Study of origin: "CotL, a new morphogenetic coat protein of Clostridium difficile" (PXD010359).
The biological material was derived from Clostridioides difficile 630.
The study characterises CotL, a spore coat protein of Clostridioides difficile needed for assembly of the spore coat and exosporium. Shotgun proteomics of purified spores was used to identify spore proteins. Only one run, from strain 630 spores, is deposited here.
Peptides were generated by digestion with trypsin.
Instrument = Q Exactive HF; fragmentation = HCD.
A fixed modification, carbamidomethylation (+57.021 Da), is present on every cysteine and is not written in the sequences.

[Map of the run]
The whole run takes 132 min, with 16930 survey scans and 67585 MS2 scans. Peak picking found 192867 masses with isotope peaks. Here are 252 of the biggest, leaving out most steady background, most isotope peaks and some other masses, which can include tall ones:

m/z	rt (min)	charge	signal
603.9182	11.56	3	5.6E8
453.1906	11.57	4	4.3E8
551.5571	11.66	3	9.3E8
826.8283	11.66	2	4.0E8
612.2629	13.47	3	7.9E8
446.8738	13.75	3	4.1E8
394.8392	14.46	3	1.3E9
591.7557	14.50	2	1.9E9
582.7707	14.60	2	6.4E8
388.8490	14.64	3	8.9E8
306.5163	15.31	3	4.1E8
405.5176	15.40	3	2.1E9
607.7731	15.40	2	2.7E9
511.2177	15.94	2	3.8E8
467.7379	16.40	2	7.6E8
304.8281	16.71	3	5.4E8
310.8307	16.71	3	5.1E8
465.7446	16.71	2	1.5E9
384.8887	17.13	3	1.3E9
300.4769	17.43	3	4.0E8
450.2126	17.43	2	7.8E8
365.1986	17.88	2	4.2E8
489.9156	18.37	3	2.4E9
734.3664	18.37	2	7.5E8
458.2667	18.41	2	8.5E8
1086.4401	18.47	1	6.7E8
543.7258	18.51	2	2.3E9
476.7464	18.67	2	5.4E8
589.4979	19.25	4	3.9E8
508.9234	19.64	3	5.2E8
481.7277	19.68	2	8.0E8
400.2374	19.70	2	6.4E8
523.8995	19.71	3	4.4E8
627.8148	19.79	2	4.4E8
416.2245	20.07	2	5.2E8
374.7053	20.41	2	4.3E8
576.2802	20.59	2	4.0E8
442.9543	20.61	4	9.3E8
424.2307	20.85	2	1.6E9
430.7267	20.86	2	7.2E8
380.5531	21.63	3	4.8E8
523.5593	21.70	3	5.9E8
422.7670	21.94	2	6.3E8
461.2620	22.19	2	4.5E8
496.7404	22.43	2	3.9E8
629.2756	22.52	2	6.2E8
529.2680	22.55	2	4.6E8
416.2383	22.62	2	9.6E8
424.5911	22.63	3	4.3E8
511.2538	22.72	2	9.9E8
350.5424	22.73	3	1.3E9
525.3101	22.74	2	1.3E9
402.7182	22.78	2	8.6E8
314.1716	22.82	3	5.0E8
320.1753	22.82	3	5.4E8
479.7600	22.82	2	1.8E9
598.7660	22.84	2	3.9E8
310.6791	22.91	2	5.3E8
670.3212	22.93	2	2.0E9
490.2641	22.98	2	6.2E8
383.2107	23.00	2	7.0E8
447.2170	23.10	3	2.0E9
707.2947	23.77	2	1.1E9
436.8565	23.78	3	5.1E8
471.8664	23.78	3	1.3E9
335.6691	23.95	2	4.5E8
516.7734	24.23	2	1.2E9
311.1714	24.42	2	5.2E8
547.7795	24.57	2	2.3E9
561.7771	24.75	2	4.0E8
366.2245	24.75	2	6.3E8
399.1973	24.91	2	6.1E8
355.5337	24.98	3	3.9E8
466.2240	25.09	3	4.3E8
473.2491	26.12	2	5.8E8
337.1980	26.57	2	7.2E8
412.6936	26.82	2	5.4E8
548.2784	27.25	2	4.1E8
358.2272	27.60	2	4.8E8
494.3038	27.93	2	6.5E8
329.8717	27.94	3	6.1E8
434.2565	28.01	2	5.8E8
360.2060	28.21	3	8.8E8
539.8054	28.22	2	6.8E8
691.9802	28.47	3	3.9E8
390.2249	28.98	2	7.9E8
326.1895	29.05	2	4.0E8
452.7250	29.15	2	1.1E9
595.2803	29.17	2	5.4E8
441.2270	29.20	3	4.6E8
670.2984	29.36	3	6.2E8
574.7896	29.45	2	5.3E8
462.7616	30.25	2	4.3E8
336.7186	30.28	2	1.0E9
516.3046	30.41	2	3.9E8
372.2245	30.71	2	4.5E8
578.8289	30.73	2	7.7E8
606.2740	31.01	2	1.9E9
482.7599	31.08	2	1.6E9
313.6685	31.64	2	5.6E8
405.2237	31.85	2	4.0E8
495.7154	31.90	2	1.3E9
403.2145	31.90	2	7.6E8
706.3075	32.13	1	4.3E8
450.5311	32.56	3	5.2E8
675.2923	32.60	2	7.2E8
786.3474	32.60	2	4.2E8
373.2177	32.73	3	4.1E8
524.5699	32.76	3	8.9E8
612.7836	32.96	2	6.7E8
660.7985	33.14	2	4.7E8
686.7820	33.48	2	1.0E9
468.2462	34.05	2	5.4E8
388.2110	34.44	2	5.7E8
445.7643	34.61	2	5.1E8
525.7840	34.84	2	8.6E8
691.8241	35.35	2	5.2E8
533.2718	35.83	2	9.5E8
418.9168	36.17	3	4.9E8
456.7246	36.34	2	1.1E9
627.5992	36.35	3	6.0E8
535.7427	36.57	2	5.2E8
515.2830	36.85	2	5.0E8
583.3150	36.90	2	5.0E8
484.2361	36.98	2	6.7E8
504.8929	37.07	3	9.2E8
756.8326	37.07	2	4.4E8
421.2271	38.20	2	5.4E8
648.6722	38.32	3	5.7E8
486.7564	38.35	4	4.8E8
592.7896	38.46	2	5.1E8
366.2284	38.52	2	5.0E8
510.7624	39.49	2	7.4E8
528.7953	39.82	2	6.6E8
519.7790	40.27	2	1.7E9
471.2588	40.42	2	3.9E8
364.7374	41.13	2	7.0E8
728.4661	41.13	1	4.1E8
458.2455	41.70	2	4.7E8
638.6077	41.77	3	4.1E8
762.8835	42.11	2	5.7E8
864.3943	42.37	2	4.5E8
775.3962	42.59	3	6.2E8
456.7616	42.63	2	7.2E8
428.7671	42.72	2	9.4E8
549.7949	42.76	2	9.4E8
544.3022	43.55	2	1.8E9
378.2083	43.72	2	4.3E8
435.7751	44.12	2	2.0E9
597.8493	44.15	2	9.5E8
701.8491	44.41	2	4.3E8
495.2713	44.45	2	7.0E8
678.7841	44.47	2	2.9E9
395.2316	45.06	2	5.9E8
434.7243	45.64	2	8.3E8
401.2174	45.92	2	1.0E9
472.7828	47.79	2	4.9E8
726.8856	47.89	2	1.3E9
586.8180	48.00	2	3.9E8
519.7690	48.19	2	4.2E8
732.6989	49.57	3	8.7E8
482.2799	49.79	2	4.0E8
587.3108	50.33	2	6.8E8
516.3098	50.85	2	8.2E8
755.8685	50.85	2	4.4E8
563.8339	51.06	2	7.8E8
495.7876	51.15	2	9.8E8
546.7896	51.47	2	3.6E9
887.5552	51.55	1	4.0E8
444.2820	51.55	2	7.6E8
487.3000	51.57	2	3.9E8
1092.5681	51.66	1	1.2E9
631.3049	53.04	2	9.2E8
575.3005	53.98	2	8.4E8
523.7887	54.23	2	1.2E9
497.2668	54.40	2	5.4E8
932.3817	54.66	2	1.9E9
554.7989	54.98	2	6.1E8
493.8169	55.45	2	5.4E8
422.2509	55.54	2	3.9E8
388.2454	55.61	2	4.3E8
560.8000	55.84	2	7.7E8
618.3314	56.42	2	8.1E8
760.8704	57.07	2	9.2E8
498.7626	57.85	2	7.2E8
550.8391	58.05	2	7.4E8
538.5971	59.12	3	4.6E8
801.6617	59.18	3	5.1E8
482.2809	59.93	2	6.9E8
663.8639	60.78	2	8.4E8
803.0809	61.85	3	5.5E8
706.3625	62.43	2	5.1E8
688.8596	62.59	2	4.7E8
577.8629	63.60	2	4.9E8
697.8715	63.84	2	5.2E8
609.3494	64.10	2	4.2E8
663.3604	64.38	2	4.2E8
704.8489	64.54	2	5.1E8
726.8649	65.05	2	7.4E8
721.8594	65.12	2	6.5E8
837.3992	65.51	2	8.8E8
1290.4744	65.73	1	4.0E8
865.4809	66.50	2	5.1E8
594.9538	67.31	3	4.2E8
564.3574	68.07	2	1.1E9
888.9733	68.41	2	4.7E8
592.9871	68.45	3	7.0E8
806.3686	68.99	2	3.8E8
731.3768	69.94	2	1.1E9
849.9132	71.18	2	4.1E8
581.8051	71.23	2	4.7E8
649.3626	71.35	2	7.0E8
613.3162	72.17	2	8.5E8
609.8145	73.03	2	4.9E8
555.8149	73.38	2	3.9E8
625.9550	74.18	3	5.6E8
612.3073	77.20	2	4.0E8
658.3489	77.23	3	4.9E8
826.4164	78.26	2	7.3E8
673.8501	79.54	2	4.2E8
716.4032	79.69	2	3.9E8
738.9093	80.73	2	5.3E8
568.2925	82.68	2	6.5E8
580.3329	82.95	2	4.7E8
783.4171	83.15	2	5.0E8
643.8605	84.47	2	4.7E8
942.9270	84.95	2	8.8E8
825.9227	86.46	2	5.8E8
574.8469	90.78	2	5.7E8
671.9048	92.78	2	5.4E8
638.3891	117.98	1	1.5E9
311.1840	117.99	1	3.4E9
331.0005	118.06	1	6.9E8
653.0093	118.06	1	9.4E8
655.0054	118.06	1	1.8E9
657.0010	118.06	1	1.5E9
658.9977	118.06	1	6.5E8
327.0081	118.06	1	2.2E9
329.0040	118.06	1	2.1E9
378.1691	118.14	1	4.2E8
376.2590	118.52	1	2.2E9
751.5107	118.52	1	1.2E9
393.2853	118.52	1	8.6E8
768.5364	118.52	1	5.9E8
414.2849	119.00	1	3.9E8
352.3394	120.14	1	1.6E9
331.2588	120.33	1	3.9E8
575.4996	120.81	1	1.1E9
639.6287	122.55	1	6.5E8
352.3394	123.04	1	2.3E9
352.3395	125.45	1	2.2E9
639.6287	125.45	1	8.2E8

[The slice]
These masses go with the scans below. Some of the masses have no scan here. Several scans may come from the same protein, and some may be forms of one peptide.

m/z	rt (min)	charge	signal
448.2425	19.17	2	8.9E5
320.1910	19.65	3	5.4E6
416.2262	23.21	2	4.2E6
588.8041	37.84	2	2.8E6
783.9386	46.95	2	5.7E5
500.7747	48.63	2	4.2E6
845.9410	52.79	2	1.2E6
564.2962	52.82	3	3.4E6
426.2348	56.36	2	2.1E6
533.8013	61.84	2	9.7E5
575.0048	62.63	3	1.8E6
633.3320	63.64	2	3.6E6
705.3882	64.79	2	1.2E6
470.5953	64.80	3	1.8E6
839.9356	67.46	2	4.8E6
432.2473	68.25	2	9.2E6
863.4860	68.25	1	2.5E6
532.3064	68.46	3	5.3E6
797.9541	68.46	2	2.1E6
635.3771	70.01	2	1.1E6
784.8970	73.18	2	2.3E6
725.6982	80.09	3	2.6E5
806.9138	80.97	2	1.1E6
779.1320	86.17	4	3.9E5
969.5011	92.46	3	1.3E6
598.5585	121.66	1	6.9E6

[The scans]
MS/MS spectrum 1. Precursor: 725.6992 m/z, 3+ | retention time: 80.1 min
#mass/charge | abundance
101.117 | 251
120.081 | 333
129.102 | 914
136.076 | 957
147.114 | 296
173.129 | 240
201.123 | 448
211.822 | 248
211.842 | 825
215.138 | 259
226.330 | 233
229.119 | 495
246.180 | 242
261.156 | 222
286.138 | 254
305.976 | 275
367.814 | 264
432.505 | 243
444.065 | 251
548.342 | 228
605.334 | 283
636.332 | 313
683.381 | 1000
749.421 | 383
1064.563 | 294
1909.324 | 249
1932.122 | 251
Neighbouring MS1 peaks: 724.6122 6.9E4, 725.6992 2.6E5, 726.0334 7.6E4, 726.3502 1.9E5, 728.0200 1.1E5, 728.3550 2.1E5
Top candidate: none found

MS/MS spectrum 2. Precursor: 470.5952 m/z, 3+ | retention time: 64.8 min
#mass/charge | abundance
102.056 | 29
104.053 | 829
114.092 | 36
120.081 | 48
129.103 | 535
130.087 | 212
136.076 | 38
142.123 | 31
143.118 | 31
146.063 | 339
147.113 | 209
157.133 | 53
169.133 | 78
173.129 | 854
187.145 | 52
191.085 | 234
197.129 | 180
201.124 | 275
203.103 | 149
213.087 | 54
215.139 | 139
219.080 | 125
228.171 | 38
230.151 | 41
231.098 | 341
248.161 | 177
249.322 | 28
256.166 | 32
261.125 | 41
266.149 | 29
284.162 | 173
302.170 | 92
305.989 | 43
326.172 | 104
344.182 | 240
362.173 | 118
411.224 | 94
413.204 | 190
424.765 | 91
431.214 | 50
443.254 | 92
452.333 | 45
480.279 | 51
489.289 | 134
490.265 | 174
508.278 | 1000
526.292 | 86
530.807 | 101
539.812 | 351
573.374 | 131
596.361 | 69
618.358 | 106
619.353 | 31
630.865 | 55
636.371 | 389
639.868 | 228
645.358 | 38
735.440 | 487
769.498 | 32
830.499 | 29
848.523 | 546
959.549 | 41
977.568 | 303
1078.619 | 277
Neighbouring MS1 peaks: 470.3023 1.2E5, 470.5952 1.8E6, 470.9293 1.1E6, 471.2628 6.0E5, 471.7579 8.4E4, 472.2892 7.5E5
Top candidate: MSLTEIVKPYTK
Probability: 99%
Lower-ranked matches: none
Peak labels:
Imm-E: 102.06
Imm-M: 104.05
y1-H2O: 129.10
y1-NH3: 130.09
Imm-Y: 136.08
y1: 147.11
int SL-CO: 173.13
int LT-CO: 187.15
a2: 191.09
int LT-H2O: 197.13
int SL: 201.12
int TE-CO: 203.10
int TE-H2O: 213.09
int LT: 215.14
b2: 219.08
int VK: 228.17
y2-H2O: 230.15
int TE: 231.10
y2: 248.16
int PY: 261.13
int SLT-H2O: 284.16
int SLT: 302.17
int LTE-H2O: 326.17
int LTE: 344.18
int PYT: 362.17
y3: 411.22
y7++: 424.77
int SLTE: 431.21
int TEIV: 443.25
y8-H2O++: 480.28
y8++: 489.29
y4-H2O: 490.27
y4: 508.28
y9-H2O++: 530.81
y9++: 539.81
y10++: 596.36
y5-H2O: 618.36
y5-NH3: 619.35
y11-H2O++: 630.87
y5: 636.37
y11++: 639.87
y6: 735.44
y7: 848.52
y8-H2O: 959.55
y8: 977.57
y9: 1078.62

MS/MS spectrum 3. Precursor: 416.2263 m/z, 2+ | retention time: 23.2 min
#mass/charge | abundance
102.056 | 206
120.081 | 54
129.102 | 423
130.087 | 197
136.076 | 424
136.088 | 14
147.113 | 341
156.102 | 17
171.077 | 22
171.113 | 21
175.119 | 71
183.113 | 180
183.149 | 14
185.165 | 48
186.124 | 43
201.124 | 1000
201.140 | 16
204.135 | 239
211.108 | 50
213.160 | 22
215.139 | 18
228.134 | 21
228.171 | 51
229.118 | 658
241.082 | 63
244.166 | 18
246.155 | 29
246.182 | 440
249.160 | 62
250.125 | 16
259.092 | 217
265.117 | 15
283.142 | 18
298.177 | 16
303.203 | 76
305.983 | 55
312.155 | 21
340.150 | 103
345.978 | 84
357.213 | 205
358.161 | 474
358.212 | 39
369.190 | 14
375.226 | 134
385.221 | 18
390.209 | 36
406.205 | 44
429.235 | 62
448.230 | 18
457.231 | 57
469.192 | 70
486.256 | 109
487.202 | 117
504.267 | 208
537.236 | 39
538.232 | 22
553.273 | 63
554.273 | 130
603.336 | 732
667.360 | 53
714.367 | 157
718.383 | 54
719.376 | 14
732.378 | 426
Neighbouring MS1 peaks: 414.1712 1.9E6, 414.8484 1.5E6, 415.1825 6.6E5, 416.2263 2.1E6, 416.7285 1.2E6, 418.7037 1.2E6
Top candidate: DLVEIDK
Probability: 50%
Lower-ranked matches: none
Peak labels:
Imm-E: 102.06
y1-H2O: 129.10
y1-NH3: 130.09
y1: 147.11
int LV-CO: 185.17
a2: 201.12
b2-H2O: 211.11
int LV: 213.16
b2: 229.12
int EID-H2O: 340.15
y3-H2O: 357.21
int EID: 358.16
y3: 375.23
a4: 429.24
b4: 457.23
y4-H2O: 486.26
y4: 504.27
y5: 603.34

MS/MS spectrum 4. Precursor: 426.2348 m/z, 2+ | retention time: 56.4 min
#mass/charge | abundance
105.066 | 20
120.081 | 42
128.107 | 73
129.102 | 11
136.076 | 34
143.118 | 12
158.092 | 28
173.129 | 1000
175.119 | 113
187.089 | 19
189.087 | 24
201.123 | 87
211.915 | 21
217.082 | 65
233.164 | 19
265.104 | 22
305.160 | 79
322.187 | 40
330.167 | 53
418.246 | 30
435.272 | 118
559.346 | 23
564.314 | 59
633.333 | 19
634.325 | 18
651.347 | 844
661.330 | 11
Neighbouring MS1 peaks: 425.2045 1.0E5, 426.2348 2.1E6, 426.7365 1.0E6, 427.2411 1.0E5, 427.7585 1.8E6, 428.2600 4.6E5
Top candidate: SISELFR
Probability: 95%
Lower-ranked matches: none
Peak labels:
Imm-F: 120.08
y1-NH3: 158.09
a2: 173.13
y1: 175.12
int SE-CO: 189.09
b2: 201.12
int SE: 217.08
y2-NH3: 305.16
y2: 322.19
int ISE: 330.17
y3-NH3: 418.25
y3: 435.27
y4: 564.31
y5-H2O: 633.33
y5-NH3: 634.33
y5: 651.35

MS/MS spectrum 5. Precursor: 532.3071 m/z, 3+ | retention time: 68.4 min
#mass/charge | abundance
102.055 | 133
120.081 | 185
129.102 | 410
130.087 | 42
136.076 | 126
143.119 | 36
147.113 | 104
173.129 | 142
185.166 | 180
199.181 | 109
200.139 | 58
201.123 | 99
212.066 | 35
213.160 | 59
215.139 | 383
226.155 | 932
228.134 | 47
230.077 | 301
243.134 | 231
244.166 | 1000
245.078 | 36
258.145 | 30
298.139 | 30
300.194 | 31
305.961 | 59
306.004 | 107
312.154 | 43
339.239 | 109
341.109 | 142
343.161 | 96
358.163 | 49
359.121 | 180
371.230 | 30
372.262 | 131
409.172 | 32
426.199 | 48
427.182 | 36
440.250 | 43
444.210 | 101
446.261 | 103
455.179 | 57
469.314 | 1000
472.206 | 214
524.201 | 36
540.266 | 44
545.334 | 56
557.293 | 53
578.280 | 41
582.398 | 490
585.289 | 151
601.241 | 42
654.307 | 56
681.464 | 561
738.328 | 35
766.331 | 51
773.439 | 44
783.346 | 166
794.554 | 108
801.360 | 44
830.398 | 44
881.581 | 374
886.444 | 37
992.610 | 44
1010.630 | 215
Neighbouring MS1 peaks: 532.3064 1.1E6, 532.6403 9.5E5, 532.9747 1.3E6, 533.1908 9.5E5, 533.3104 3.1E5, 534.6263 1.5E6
Top candidate: IEDNLESIVLPKPK
Probability: 99%
Lower-ranked matches: none
Peak labels:
Imm-E: 102.06
y1-H2O: 129.10
y1-NH3: 130.09
y1: 147.11
int SI-CO: 173.13
int IV-CO: 185.17
int NL-CO: 200.14
int SI: 201.12
int IV: 213.16
a2: 215.14
y2-H2O: 226.16
int NL: 228.13
int DN: 230.08
b2: 243.13
y2: 244.17
int ED: 245.08
int SIV: 300.19
int LPK: 339.24
int EDN-H2O: 341.11
int DNL: 343.16
b3: 358.16
int EDN: 359.12
y3: 372.26
a4: 444.21
b4-NH3: 455.18
y4: 469.31
b4: 472.21
a5: 557.29
y5: 582.40
b5: 585.29
y6: 681.46
b7-H2O: 783.35
y7: 794.55
b7: 801.36
y8: 881.58
y9-H2O: 992.61
y9: 1010.63

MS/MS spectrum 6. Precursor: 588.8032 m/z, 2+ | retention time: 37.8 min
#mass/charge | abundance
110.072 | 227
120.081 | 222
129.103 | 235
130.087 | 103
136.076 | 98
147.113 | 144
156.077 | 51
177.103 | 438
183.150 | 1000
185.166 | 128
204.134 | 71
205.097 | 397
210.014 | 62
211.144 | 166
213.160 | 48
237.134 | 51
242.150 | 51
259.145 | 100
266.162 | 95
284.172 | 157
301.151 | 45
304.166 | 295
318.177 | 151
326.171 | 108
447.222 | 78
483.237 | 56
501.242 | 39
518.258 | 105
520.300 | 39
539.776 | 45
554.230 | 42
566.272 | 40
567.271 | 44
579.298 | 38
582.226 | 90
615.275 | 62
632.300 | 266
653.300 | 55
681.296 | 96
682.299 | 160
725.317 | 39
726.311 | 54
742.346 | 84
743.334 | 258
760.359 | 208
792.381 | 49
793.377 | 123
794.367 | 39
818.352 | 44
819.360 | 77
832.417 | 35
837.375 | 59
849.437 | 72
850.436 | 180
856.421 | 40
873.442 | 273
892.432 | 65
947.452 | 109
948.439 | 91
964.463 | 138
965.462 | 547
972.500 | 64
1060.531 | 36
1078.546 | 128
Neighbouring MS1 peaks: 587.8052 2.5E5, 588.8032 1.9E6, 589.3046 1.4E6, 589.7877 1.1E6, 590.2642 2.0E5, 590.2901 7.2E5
Top candidate: GFVIQNAENGK
Probability: 99%
Lower-ranked matches: none
Peak labels:
Imm-F: 120.08
y1-H2O: 129.10
y1-NH3: 130.09
y1: 147.11
a2: 177.10
y2: 204.13
b2: 205.10
y3-NH3: 301.15
b3: 304.17
y3: 318.18
y4: 447.22
y5: 518.26
y6-NH3: 615.28
y6: 632.30
y7-H2O: 742.35
y7-NH3: 743.33
y7: 760.36
y8-NH3: 856.42
y8: 873.44

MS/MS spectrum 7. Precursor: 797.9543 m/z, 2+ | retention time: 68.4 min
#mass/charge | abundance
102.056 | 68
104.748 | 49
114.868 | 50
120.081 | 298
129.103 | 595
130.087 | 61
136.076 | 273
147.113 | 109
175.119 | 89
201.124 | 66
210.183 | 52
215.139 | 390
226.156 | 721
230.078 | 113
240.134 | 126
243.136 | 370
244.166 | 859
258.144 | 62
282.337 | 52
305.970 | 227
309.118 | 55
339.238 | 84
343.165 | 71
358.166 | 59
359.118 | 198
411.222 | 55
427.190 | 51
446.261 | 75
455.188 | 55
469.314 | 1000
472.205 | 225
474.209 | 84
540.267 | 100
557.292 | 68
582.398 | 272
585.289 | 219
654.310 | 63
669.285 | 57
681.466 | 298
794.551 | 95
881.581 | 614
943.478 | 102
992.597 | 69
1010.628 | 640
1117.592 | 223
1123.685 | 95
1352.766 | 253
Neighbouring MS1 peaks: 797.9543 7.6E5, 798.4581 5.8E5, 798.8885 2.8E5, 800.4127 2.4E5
Same neutral mass as scan 5, at another charge and at about the same time. The peaks in common include that scan's y1, y2, y4, y5, y6, y7, y8 and y9.
Top candidate: IEDNLESIVLPKPK
Probability: 99%
Lower-ranked matches: none
Peak labels:
Imm-E: 102.06
y1-H2O: 129.10
y1-NH3: 130.09
y1: 147.11
int SI: 201.12
a2: 215.14
y2-H2O: 226.16
int DN: 230.08
b2: 243.14
y2: 244.17
int LPK: 339.24
b3: 358.17
int EDN: 359.12
y4: 469.31
b4: 472.21
a5: 557.29
y5: 582.40
b5: 585.29
y6: 681.47
y7: 794.55
y8: 881.58
y9: 1010.63

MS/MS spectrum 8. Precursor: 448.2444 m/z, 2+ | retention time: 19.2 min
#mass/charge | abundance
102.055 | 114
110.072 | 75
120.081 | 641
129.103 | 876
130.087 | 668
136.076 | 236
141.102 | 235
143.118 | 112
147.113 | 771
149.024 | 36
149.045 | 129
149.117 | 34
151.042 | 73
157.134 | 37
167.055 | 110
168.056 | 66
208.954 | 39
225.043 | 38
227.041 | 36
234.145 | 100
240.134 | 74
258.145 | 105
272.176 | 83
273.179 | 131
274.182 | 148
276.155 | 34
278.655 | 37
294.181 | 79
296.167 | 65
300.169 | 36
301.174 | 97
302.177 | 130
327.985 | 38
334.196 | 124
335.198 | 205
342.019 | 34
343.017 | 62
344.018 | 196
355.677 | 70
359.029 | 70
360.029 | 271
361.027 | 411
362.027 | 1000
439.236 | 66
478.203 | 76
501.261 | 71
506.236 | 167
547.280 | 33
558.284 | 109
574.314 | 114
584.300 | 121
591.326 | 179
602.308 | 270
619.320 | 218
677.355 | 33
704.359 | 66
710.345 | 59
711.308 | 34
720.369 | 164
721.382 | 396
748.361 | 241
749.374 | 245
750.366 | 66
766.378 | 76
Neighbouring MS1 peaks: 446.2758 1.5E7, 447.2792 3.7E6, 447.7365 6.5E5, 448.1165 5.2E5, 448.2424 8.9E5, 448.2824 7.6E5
Top candidate: unknown

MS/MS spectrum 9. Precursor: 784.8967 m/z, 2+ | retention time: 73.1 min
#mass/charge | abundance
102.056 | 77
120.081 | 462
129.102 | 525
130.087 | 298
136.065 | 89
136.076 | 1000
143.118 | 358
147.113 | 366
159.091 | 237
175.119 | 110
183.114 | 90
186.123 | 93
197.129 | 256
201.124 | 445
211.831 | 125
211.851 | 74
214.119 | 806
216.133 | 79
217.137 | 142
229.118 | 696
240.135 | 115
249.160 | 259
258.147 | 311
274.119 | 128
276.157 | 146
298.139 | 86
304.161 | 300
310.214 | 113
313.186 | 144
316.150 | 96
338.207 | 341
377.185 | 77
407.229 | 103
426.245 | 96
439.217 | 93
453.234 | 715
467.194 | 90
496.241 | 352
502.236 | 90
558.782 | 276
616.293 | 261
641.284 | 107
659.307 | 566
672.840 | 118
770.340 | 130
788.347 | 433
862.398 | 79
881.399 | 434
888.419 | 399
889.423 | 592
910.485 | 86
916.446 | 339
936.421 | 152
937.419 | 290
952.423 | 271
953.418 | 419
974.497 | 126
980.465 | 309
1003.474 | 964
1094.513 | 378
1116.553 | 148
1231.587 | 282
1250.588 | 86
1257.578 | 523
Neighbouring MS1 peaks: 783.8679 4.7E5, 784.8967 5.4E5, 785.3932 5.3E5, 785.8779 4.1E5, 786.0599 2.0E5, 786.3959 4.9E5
Top candidate: [Gln->pyro-Glu]-QIIDLSKEYGYEK
Probability: 99%
Lower-ranked matches: none
Peak labels:
Imm-E: 102.06
y1-H2O: 129.10
y1-NH3: 130.09
Imm-Y: 136.08
y1: 147.11
int LS-H2O: 183.11
a2: 197.13
int LS: 201.12
int SK: 216.13
int ID: 229.12
y2-H2O: 258.15
y2: 276.16
int DLS-H2O: 298.14
a3: 310.21
int DLS: 316.15
b3: 338.21
y3: 439.22
b4: 453.23
y4: 496.24
y8++: 502.24
y9++: 558.78
y10++: 616.29
y5-H2O: 641.28
y5: 659.31
y11++: 672.84
y6-H2O: 770.34
y6: 788.35
b8: 910.49
y7: 916.45
y8: 1003.47
y9: 1116.55
y10: 1231.59
Probably co-isolated: VNVYNVESFVDER/2 at m/z 785.38, with y1 175.12, b2 214.12, y2 304.16, b3 313.19, y7 881.40, y8 980.47, y9 1094.51, y10 1257.58

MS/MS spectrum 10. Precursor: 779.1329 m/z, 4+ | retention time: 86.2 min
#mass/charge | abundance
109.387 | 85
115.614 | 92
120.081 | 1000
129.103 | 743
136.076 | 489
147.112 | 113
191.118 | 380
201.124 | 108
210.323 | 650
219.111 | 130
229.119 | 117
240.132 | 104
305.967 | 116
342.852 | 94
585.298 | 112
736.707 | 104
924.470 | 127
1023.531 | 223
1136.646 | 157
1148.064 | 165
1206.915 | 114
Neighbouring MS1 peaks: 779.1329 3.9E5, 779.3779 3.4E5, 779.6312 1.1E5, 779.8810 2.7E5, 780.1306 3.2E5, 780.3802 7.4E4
Top candidate: unknown

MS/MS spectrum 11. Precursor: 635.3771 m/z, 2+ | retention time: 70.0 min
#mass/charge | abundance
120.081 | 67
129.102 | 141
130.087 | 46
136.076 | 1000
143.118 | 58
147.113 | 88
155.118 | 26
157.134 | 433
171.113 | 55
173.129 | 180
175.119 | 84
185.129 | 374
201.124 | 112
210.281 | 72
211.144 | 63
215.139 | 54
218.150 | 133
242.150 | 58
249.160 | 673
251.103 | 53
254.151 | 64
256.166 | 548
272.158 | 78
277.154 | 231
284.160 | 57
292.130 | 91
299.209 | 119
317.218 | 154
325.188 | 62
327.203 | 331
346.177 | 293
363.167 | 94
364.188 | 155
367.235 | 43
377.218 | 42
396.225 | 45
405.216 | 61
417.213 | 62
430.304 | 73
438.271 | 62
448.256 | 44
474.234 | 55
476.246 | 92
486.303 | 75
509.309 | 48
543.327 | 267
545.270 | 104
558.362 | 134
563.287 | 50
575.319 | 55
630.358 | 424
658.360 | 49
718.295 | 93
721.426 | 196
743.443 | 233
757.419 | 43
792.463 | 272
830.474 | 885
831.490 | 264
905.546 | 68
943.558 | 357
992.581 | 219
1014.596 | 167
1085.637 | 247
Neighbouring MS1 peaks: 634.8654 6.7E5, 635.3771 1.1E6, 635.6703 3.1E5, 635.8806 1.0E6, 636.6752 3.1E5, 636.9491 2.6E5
Top candidate: AIAAISLSGPTIR
Probability: 99%
Lower-ranked matches: none
Peak labels:
a2: 157.13
int IS-CO: 173.13
y1: 175.12
b2: 185.13
int IS: 201.12
int TI: 215.14
b3: 256.17
a4: 299.21
b4: 327.20
y4: 486.30
b6-H2O: 509.31
y5: 543.33
y6: 630.36
y7: 743.44
y8: 830.47
y9: 943.56
y10: 1014.60
y11: 1085.64

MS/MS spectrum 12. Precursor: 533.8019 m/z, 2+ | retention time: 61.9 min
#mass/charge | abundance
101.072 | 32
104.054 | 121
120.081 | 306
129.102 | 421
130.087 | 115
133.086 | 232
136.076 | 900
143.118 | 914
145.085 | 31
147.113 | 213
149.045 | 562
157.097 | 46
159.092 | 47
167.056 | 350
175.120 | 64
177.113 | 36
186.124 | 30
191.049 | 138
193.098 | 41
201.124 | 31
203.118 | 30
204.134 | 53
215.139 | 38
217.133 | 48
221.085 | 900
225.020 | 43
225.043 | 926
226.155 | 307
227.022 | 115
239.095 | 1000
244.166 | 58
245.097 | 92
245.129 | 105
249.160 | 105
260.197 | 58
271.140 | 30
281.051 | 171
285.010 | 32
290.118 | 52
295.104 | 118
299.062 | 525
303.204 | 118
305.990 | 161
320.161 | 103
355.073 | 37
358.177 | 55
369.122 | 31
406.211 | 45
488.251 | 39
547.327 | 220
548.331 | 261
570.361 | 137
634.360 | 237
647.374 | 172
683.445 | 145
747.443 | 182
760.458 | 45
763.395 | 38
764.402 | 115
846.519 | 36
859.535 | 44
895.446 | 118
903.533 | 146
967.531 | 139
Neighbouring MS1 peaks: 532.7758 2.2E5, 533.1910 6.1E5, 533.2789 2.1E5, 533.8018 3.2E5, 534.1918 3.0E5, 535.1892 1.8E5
Top candidate: VGYLGM[Oxidation]GILK
Probability: 85%
Lower-ranked matches: none
Peak labels:
Imm-M: 104.05
a2: 129.10
y1-NH3: 130.09
Imm-Y: 136.08
y1: 147.11
b2: 157.10
y2: 260.20
b3: 320.16
y6-CH4SO: 570.36
y6: 634.36
y7-CH4SO: 683.45
y7: 747.44
y9-CH4SO: 903.53
y9: 967.53

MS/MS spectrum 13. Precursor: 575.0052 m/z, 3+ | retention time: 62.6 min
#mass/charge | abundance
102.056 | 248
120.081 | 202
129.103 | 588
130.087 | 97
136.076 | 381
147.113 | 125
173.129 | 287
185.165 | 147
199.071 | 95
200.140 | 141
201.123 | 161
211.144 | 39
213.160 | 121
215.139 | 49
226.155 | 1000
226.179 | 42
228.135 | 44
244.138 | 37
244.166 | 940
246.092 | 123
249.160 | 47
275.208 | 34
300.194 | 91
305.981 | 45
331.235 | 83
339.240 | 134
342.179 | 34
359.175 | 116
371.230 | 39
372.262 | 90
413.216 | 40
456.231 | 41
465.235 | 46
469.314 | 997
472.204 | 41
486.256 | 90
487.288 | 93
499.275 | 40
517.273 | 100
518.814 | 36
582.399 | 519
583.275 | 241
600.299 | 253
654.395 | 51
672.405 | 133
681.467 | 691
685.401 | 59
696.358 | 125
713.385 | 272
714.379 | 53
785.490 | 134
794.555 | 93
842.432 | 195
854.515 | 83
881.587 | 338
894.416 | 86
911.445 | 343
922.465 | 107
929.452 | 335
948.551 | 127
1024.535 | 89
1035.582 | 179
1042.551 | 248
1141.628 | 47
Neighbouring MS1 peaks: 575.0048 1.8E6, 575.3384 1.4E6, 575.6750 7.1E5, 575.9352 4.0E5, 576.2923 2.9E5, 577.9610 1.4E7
Compared with scan 5, the neutral mass is about 128.09 Da heavier. The peaks in common include scan 5's y1, y2, y3, y4, y5, y6, y7 and y8. Moved by the same mass: that scan's b2 to 371.23 (b3 here), b3 to 486.26 (b4 here), b4 to 600.30 (b5 here), b5 to 713.39 (b6 here), b7 to 929.45 (b8 here).
Top candidate: KIEDNLESIVLPKPK
Probability: 99%
Lower-ranked matches: none
Peak labels:
Imm-E: 102.06
y1-H2O: 129.10
y1-NH3: 130.09
y1: 147.11
int SI-CO: 173.13
int IV-CO: 185.17
int NL-CO: 200.14
int SI: 201.12
int LP: 211.14
int IV: 213.16
y2-H2O: 226.16
int NL: 228.14
y2: 244.17
int SIV: 300.19
int LPK: 339.24
b3: 371.23
y3: 372.26
b8-H2O++: 456.23
b8++: 465.24
y4: 469.31
int IEDN: 472.20
b4: 486.26
y5: 582.40
b5-NH3: 583.28
b5: 600.30
y6: 681.47
b6-NH3: 696.36
b6: 713.39
y7: 794.56
b7: 842.43
y8: 881.59
b8-H2O: 911.45
b8: 929.45
b9-H2O: 1024.54
b9: 1042.55

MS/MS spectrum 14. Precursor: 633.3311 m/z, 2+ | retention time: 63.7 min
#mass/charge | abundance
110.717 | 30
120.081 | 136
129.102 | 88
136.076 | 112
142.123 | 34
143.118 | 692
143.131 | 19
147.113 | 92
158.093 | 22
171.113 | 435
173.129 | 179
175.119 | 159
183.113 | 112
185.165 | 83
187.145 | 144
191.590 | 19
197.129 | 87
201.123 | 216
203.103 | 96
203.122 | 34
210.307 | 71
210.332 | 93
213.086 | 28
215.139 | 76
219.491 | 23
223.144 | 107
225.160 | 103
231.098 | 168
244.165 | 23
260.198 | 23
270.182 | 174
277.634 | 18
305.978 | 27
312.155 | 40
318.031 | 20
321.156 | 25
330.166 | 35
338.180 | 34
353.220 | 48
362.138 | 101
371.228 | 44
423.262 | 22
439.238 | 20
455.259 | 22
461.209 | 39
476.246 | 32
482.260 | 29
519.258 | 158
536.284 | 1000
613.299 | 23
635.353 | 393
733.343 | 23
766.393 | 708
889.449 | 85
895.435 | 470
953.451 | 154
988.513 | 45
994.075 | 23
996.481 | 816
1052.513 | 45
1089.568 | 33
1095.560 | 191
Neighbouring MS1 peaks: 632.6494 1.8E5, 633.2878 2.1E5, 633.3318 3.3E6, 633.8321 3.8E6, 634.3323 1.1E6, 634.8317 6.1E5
Top candidate: GIVTEMVPTYR
Probability: 99%
Lower-ranked matches: none
Peak labels:
Imm-Y: 136.08
a2: 143.12
y1-NH3: 158.09
b2: 171.11
int VT-CO: 173.13
y1: 175.12
int VT-H2O: 183.11
int VP: 197.13
int VT: 201.12
int TE-CO: 203.10
int TE-H2O: 213.09
int TE: 231.10
b3: 270.18
int VTE-H2O: 312.16
y2-NH3: 321.16
int VTE: 330.17
y2: 338.18
b4-H2O: 353.22
int TEM: 362.14
b4: 371.23
int VTEM: 461.21
b5-H2O: 482.26
y4-NH3: 519.26
y4: 536.28
b6-H2O: 613.30
y5: 635.35
y6: 766.39
y7: 895.44
y8: 996.48
y9: 1095.56

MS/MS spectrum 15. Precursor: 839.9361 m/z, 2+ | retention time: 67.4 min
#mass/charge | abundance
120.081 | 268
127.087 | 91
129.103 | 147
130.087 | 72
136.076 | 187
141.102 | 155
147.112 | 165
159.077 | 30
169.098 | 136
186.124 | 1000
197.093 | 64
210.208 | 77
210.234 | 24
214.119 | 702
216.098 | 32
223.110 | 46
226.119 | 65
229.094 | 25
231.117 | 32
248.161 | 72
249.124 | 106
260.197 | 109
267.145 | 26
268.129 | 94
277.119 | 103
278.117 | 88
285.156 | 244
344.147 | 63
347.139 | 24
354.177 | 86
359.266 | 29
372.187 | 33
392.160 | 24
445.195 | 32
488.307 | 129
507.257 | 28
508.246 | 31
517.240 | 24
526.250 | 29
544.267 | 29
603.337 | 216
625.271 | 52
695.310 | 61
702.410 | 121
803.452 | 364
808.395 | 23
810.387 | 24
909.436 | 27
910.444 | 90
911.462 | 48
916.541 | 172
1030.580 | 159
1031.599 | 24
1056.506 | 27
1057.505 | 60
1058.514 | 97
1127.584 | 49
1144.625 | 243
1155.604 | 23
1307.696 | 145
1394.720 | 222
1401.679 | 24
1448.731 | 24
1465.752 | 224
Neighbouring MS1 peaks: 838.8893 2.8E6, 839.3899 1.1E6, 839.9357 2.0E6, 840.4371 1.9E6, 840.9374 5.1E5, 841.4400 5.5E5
Top candidate: NVASYNNLTVDEVIK
Probability: 99%
Lower-ranked matches: none
Peak labels:
y1-H2O: 129.10
y1-NH3: 130.09
Imm-Y: 136.08
y1: 147.11
int AS: 159.08
a2: 186.12
b2-NH3: 197.09
b2: 214.12
int NN: 229.09
y2: 260.20
b3-H2O: 267.15
b3-NH3: 268.13
b3: 285.16
int VDE: 344.15
b4-H2O: 354.18
y3: 359.27
b4: 372.19
int YNN: 392.16
int TVDE: 445.20
y4: 488.31
b5-H2O: 517.24
y5: 603.34
y6: 702.41
y7: 803.45
y8: 916.54
y9: 1030.58
b10-H2O: 1058.51
y10-NH3: 1127.58
y10: 1144.63
y11: 1307.70
y12: 1394.72
b13-H2O: 1401.68
y13-NH3: 1448.73
y13: 1465.75

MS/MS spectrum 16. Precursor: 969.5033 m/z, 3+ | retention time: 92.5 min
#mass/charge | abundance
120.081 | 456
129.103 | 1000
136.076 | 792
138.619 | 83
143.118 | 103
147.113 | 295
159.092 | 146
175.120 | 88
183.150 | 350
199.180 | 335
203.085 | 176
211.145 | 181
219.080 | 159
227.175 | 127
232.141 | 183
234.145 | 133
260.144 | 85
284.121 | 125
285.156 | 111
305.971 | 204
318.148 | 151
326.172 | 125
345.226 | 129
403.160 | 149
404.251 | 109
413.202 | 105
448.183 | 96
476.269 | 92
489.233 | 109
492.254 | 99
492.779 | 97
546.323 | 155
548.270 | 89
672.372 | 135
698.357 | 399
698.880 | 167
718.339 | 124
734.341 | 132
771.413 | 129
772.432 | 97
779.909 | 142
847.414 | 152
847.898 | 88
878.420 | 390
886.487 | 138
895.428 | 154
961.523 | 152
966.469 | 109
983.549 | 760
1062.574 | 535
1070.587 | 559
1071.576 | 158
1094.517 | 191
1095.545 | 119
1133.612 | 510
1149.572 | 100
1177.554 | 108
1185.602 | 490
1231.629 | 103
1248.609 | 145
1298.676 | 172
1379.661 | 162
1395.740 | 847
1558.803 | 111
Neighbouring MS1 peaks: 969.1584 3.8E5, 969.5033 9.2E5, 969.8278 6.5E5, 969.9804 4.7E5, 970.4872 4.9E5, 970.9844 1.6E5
Top candidate: IYGGSVGIAGSQTGVYPIDSPGGWQIIGR with an M+1 precursor
Probability: 90%
Lower-ranked matches: none
Peak labels:
Imm-Y: 136.08
Imm-W: 159.09
y1: 175.12
y2: 232.14
int PID: 326.17
y3: 345.23
int PIDS: 413.20
int YPID: 489.23
y6: 772.43
y14++: 779.91
y8: 886.49
y9: 983.55
y10: 1070.59
y11: 1185.60
b14: 1248.61
y12: 1298.68
y13: 1395.74
y14: 1558.80

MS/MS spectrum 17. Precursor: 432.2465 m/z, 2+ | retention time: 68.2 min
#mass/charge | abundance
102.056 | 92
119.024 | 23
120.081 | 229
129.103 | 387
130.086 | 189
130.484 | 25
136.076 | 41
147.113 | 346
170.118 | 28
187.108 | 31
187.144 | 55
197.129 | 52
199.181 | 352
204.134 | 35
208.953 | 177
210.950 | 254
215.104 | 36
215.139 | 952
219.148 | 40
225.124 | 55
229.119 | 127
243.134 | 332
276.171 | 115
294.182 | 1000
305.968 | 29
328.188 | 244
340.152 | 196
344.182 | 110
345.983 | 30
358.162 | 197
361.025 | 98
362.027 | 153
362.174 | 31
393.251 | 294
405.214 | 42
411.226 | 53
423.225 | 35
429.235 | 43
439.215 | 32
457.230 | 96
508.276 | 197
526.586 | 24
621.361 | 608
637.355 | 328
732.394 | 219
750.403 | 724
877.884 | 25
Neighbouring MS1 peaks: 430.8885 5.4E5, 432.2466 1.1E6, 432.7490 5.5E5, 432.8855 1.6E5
Top candidate: IELDVFK
Probability: 99%
Lower-ranked matches: none
Peak labels:
Imm-E: 102.06
Imm-F: 120.08
y1-H2O: 129.10
y1-NH3: 130.09
y1: 147.11
int DV-CO: 187.11
int DV: 215.10
a2: 215.14
b2-H2O: 225.12
int LD: 229.12
b2: 243.13
y2-H2O: 276.17
y2: 294.18
int LDV: 328.19
int ELD-H2O: 340.15
int ELD: 358.16
int DVF: 362.17
y3: 393.25
int ELDV: 457.23
y4: 508.28
y5: 621.36
y6-H2O: 732.39
y6: 750.40

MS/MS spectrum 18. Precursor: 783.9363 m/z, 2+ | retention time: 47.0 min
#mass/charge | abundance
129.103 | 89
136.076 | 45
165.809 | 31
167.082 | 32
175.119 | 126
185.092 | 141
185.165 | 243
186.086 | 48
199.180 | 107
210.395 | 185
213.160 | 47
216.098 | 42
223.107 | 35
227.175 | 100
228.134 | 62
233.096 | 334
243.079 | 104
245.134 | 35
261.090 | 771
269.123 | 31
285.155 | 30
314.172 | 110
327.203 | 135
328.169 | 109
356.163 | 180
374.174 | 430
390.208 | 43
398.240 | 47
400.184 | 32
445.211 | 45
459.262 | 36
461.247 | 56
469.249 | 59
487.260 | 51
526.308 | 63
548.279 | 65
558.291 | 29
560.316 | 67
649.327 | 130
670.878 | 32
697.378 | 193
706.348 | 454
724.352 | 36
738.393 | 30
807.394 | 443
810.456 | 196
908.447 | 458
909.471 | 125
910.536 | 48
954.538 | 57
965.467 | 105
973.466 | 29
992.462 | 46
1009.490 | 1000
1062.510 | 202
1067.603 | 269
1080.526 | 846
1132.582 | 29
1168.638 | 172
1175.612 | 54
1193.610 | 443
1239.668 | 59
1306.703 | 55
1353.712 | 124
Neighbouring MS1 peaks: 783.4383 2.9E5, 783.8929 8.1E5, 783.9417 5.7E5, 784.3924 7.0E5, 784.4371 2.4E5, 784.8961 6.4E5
Top candidate: VINATGTVIHTNLGR with an M+1 precursor
Probability: 90%
Lower-ranked matches: none
Peak labels:
y1: 175.12
a2: 185.17
b2: 213.16
b3: 327.20
b4: 398.24
y4: 459.26
y5: 560.32
y6: 697.38
y7: 810.46
y10: 1067.60
y11: 1168.64
y12: 1239.67
y13: 1353.71

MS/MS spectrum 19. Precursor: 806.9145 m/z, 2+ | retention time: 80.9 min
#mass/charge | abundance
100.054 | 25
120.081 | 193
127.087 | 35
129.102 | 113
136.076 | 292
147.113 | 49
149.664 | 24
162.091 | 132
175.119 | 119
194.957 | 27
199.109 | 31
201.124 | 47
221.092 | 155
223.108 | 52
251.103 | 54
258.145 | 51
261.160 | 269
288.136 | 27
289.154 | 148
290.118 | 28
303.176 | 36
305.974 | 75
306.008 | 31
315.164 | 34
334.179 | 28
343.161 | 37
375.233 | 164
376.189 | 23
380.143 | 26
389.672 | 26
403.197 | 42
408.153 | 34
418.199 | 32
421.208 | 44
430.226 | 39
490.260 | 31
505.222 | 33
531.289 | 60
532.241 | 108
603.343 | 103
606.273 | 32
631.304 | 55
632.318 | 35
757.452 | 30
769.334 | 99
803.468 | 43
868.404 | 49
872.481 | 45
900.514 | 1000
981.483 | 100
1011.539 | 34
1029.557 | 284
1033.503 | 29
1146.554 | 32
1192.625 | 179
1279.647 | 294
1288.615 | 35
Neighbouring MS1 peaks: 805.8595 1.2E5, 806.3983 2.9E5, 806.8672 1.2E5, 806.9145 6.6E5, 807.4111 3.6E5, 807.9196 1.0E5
Top candidate: YGLSYEPTVLDSIR
Probability: 99%
Lower-ranked matches: none
Peak labels:
Imm-Y: 136.08
y1: 175.12
int PT: 199.11
int LS: 201.12
b2: 221.09
int SY-CO: 223.11
int SY: 251.10
int GLS: 258.15
b3: 334.18
y3: 375.23
int SYE: 380.14
b4-H2O: 403.20
b4: 421.21
y4: 490.26
y5: 603.34
y7: 803.47
y8: 900.51
y9-H2O: 1011.54
y9: 1029.56
y10: 1192.63
y11: 1279.65

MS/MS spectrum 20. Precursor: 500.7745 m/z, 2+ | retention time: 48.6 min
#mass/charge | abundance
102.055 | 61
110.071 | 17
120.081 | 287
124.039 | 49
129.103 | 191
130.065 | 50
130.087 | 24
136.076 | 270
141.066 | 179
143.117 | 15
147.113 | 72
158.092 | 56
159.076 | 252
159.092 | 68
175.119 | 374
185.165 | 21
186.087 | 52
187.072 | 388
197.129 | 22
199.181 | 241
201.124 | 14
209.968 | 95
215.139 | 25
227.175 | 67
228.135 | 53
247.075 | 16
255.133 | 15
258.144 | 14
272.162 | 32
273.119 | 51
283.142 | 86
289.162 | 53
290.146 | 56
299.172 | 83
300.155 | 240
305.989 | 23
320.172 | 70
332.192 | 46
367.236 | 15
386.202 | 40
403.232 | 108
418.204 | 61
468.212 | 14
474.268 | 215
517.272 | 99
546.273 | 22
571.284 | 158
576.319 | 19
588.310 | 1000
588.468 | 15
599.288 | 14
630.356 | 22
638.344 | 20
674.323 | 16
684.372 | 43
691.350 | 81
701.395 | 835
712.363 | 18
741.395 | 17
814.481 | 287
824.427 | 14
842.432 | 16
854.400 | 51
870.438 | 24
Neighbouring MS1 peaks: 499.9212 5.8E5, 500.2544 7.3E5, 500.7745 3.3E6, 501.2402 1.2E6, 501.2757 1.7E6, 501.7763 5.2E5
Top candidate: GEIINALDR
Probability: 99%
Lower-ranked matches: none
Peak labels:
Imm-E: 102.06
y1-NH3: 158.09
a2: 159.08
y1: 175.12
int NA: 186.09
b2: 187.07
int II-CO: 199.18
int II: 227.18
int IN: 228.14
a3: 272.16
y2-NH3: 273.12
y2: 290.15
int INA: 299.17
b3: 300.16
y3-NH3: 386.20
y3: 403.23
y4: 474.27
y5-NH3: 571.28
y5: 588.31
y6-NH3: 684.37
y6: 701.40
y7: 814.48

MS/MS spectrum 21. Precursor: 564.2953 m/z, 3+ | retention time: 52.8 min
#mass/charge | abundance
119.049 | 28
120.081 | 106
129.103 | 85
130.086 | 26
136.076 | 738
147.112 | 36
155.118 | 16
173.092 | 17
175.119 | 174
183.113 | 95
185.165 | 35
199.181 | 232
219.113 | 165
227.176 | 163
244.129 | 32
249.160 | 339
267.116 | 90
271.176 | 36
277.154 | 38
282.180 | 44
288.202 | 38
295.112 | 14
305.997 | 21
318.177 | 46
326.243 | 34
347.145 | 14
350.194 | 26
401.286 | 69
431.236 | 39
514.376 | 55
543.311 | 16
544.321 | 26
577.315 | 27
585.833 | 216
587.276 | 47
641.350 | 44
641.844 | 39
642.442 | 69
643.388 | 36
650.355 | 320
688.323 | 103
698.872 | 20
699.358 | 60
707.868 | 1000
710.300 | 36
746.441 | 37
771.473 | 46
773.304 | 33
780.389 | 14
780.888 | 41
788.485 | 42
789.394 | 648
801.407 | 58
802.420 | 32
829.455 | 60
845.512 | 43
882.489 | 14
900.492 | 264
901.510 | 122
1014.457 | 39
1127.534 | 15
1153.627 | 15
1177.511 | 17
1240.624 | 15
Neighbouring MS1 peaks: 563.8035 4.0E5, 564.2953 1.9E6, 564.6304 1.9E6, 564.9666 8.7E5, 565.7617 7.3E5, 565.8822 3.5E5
Top candidate: LYDENREEQILLR
Probability: 99%
Lower-ranked matches: none
Peak labels:
Imm-Y: 136.08
y1: 175.12
int IL-CO: 199.18
int IL: 227.18
a2: 249.16
y2-NH3: 271.18
b2: 277.15
y2: 288.20
y3: 401.29
y4: 514.38
y9-NH3++: 577.32
y9++: 585.83
y10-H2O++: 641.35
y10-NH3++: 641.84
y10++: 650.36
y11-H2O++: 698.87
y11-NH3++: 699.36
y11++: 707.87
y6: 771.47
y12-H2O++: 780.39
y12-NH3++: 780.89
y12++: 789.39
y9-NH3: 1153.63
b9: 1177.51

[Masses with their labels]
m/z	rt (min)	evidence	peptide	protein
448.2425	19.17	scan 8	not assigned	-
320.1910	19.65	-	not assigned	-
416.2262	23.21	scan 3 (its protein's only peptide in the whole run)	DLVEIDK (uncertain)	bglG4, if the peptide is right (rests on one peptide)
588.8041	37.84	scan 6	GFVIQNAENGK	Glycerol operon regulatory protein (Q182B7)
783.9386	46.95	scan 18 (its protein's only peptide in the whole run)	VINATGTVIHTNLGR with an M+1 precursor	selA (rests on one peptide)
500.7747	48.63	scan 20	GEIINALDR	Glycerol operon regulatory protein (Q182B7)
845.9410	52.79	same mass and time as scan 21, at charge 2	LYDENREEQILLR	Allophanate hydrolase subunit 1 (Q18BQ8)
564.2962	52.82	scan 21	LYDENREEQILLR	Allophanate hydrolase subunit 1 (Q18BQ8)
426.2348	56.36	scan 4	SISELFR	Glycerol operon regulatory protein (Q182B7)
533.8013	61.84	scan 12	VGYLGM[Oxidation]GILK	Acetyltransferase (Q189M1)
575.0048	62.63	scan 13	KIEDNLESIVLPKPK	Allophanate hydrolase subunit 1 (Q18BQ8)
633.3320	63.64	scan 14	GIVTEMVPTYR	Allophanate hydrolase subunit 1 (Q18BQ8)
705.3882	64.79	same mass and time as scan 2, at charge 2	MSLTEIVKPYTK	Glycerol operon regulatory protein (Q182B7)
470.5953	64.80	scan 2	MSLTEIVKPYTK	Glycerol operon regulatory protein (Q182B7)
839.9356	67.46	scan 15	NVASYNNLTVDEVIK	Allophanate hydrolase subunit 1 (Q18BQ8)
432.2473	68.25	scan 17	IELDVFK	Acetyltransferase (Q189M1)
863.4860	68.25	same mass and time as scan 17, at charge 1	IELDVFK	Acetyltransferase (Q189M1)
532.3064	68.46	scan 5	IEDNLESIVLPKPK	Allophanate hydrolase subunit 1 (Q18BQ8)
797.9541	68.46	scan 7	IEDNLESIVLPKPK	Allophanate hydrolase subunit 1 (Q18BQ8)
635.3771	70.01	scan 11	AIAAISLSGPTIR	Glycerol operon regulatory protein (Q182B7)
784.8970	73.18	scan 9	[Gln->pyro-Glu]-QIIDLSKEYGYEK	Acetyltransferase (Q189M1)
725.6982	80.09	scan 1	not assigned	-
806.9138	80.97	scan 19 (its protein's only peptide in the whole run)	YGLSYEPTVLDSIR	selA (rests on one peptide)
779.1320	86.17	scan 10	not assigned	-
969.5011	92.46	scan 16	IYGGSVGIAGSQTGVYPIDSPGGWQIIGR with an M+1 precursor	Allophanate hydrolase subunit 1 (Q18BQ8)
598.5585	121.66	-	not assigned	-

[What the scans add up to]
- Scans 2, 4, 6, 11 and 20: 5 peptides of Glycerol operon regulatory protein (CD630_24300, Q182B7). These scans cover residues 2-10, 52-62, 80-91, 218-230 and 249-255 of its 255 residues.
- Scans 5, 7, 13, 14, 15, 16 and 21: 6 peptides of Allophanate hydrolase subunit 1 (CD630_13860, Q18BQ8). These scans cover residues 43-53, 75-89, 107-121, 161-189 and 194-206 of its 231 residues.
- Scans 9, 12 and 17: 3 peptides of Acetyltransferase (CD630_06750, Q189M1). These scans cover residues 48-57 and 71-90 of its 133 residues.
- Scans 18 and 19: 2 peptides of L-seryl-tRNA(Sec) selenium transferase (selA, Q182I2). These scans cover residues 86-100 and 273-286 of its 467 residues.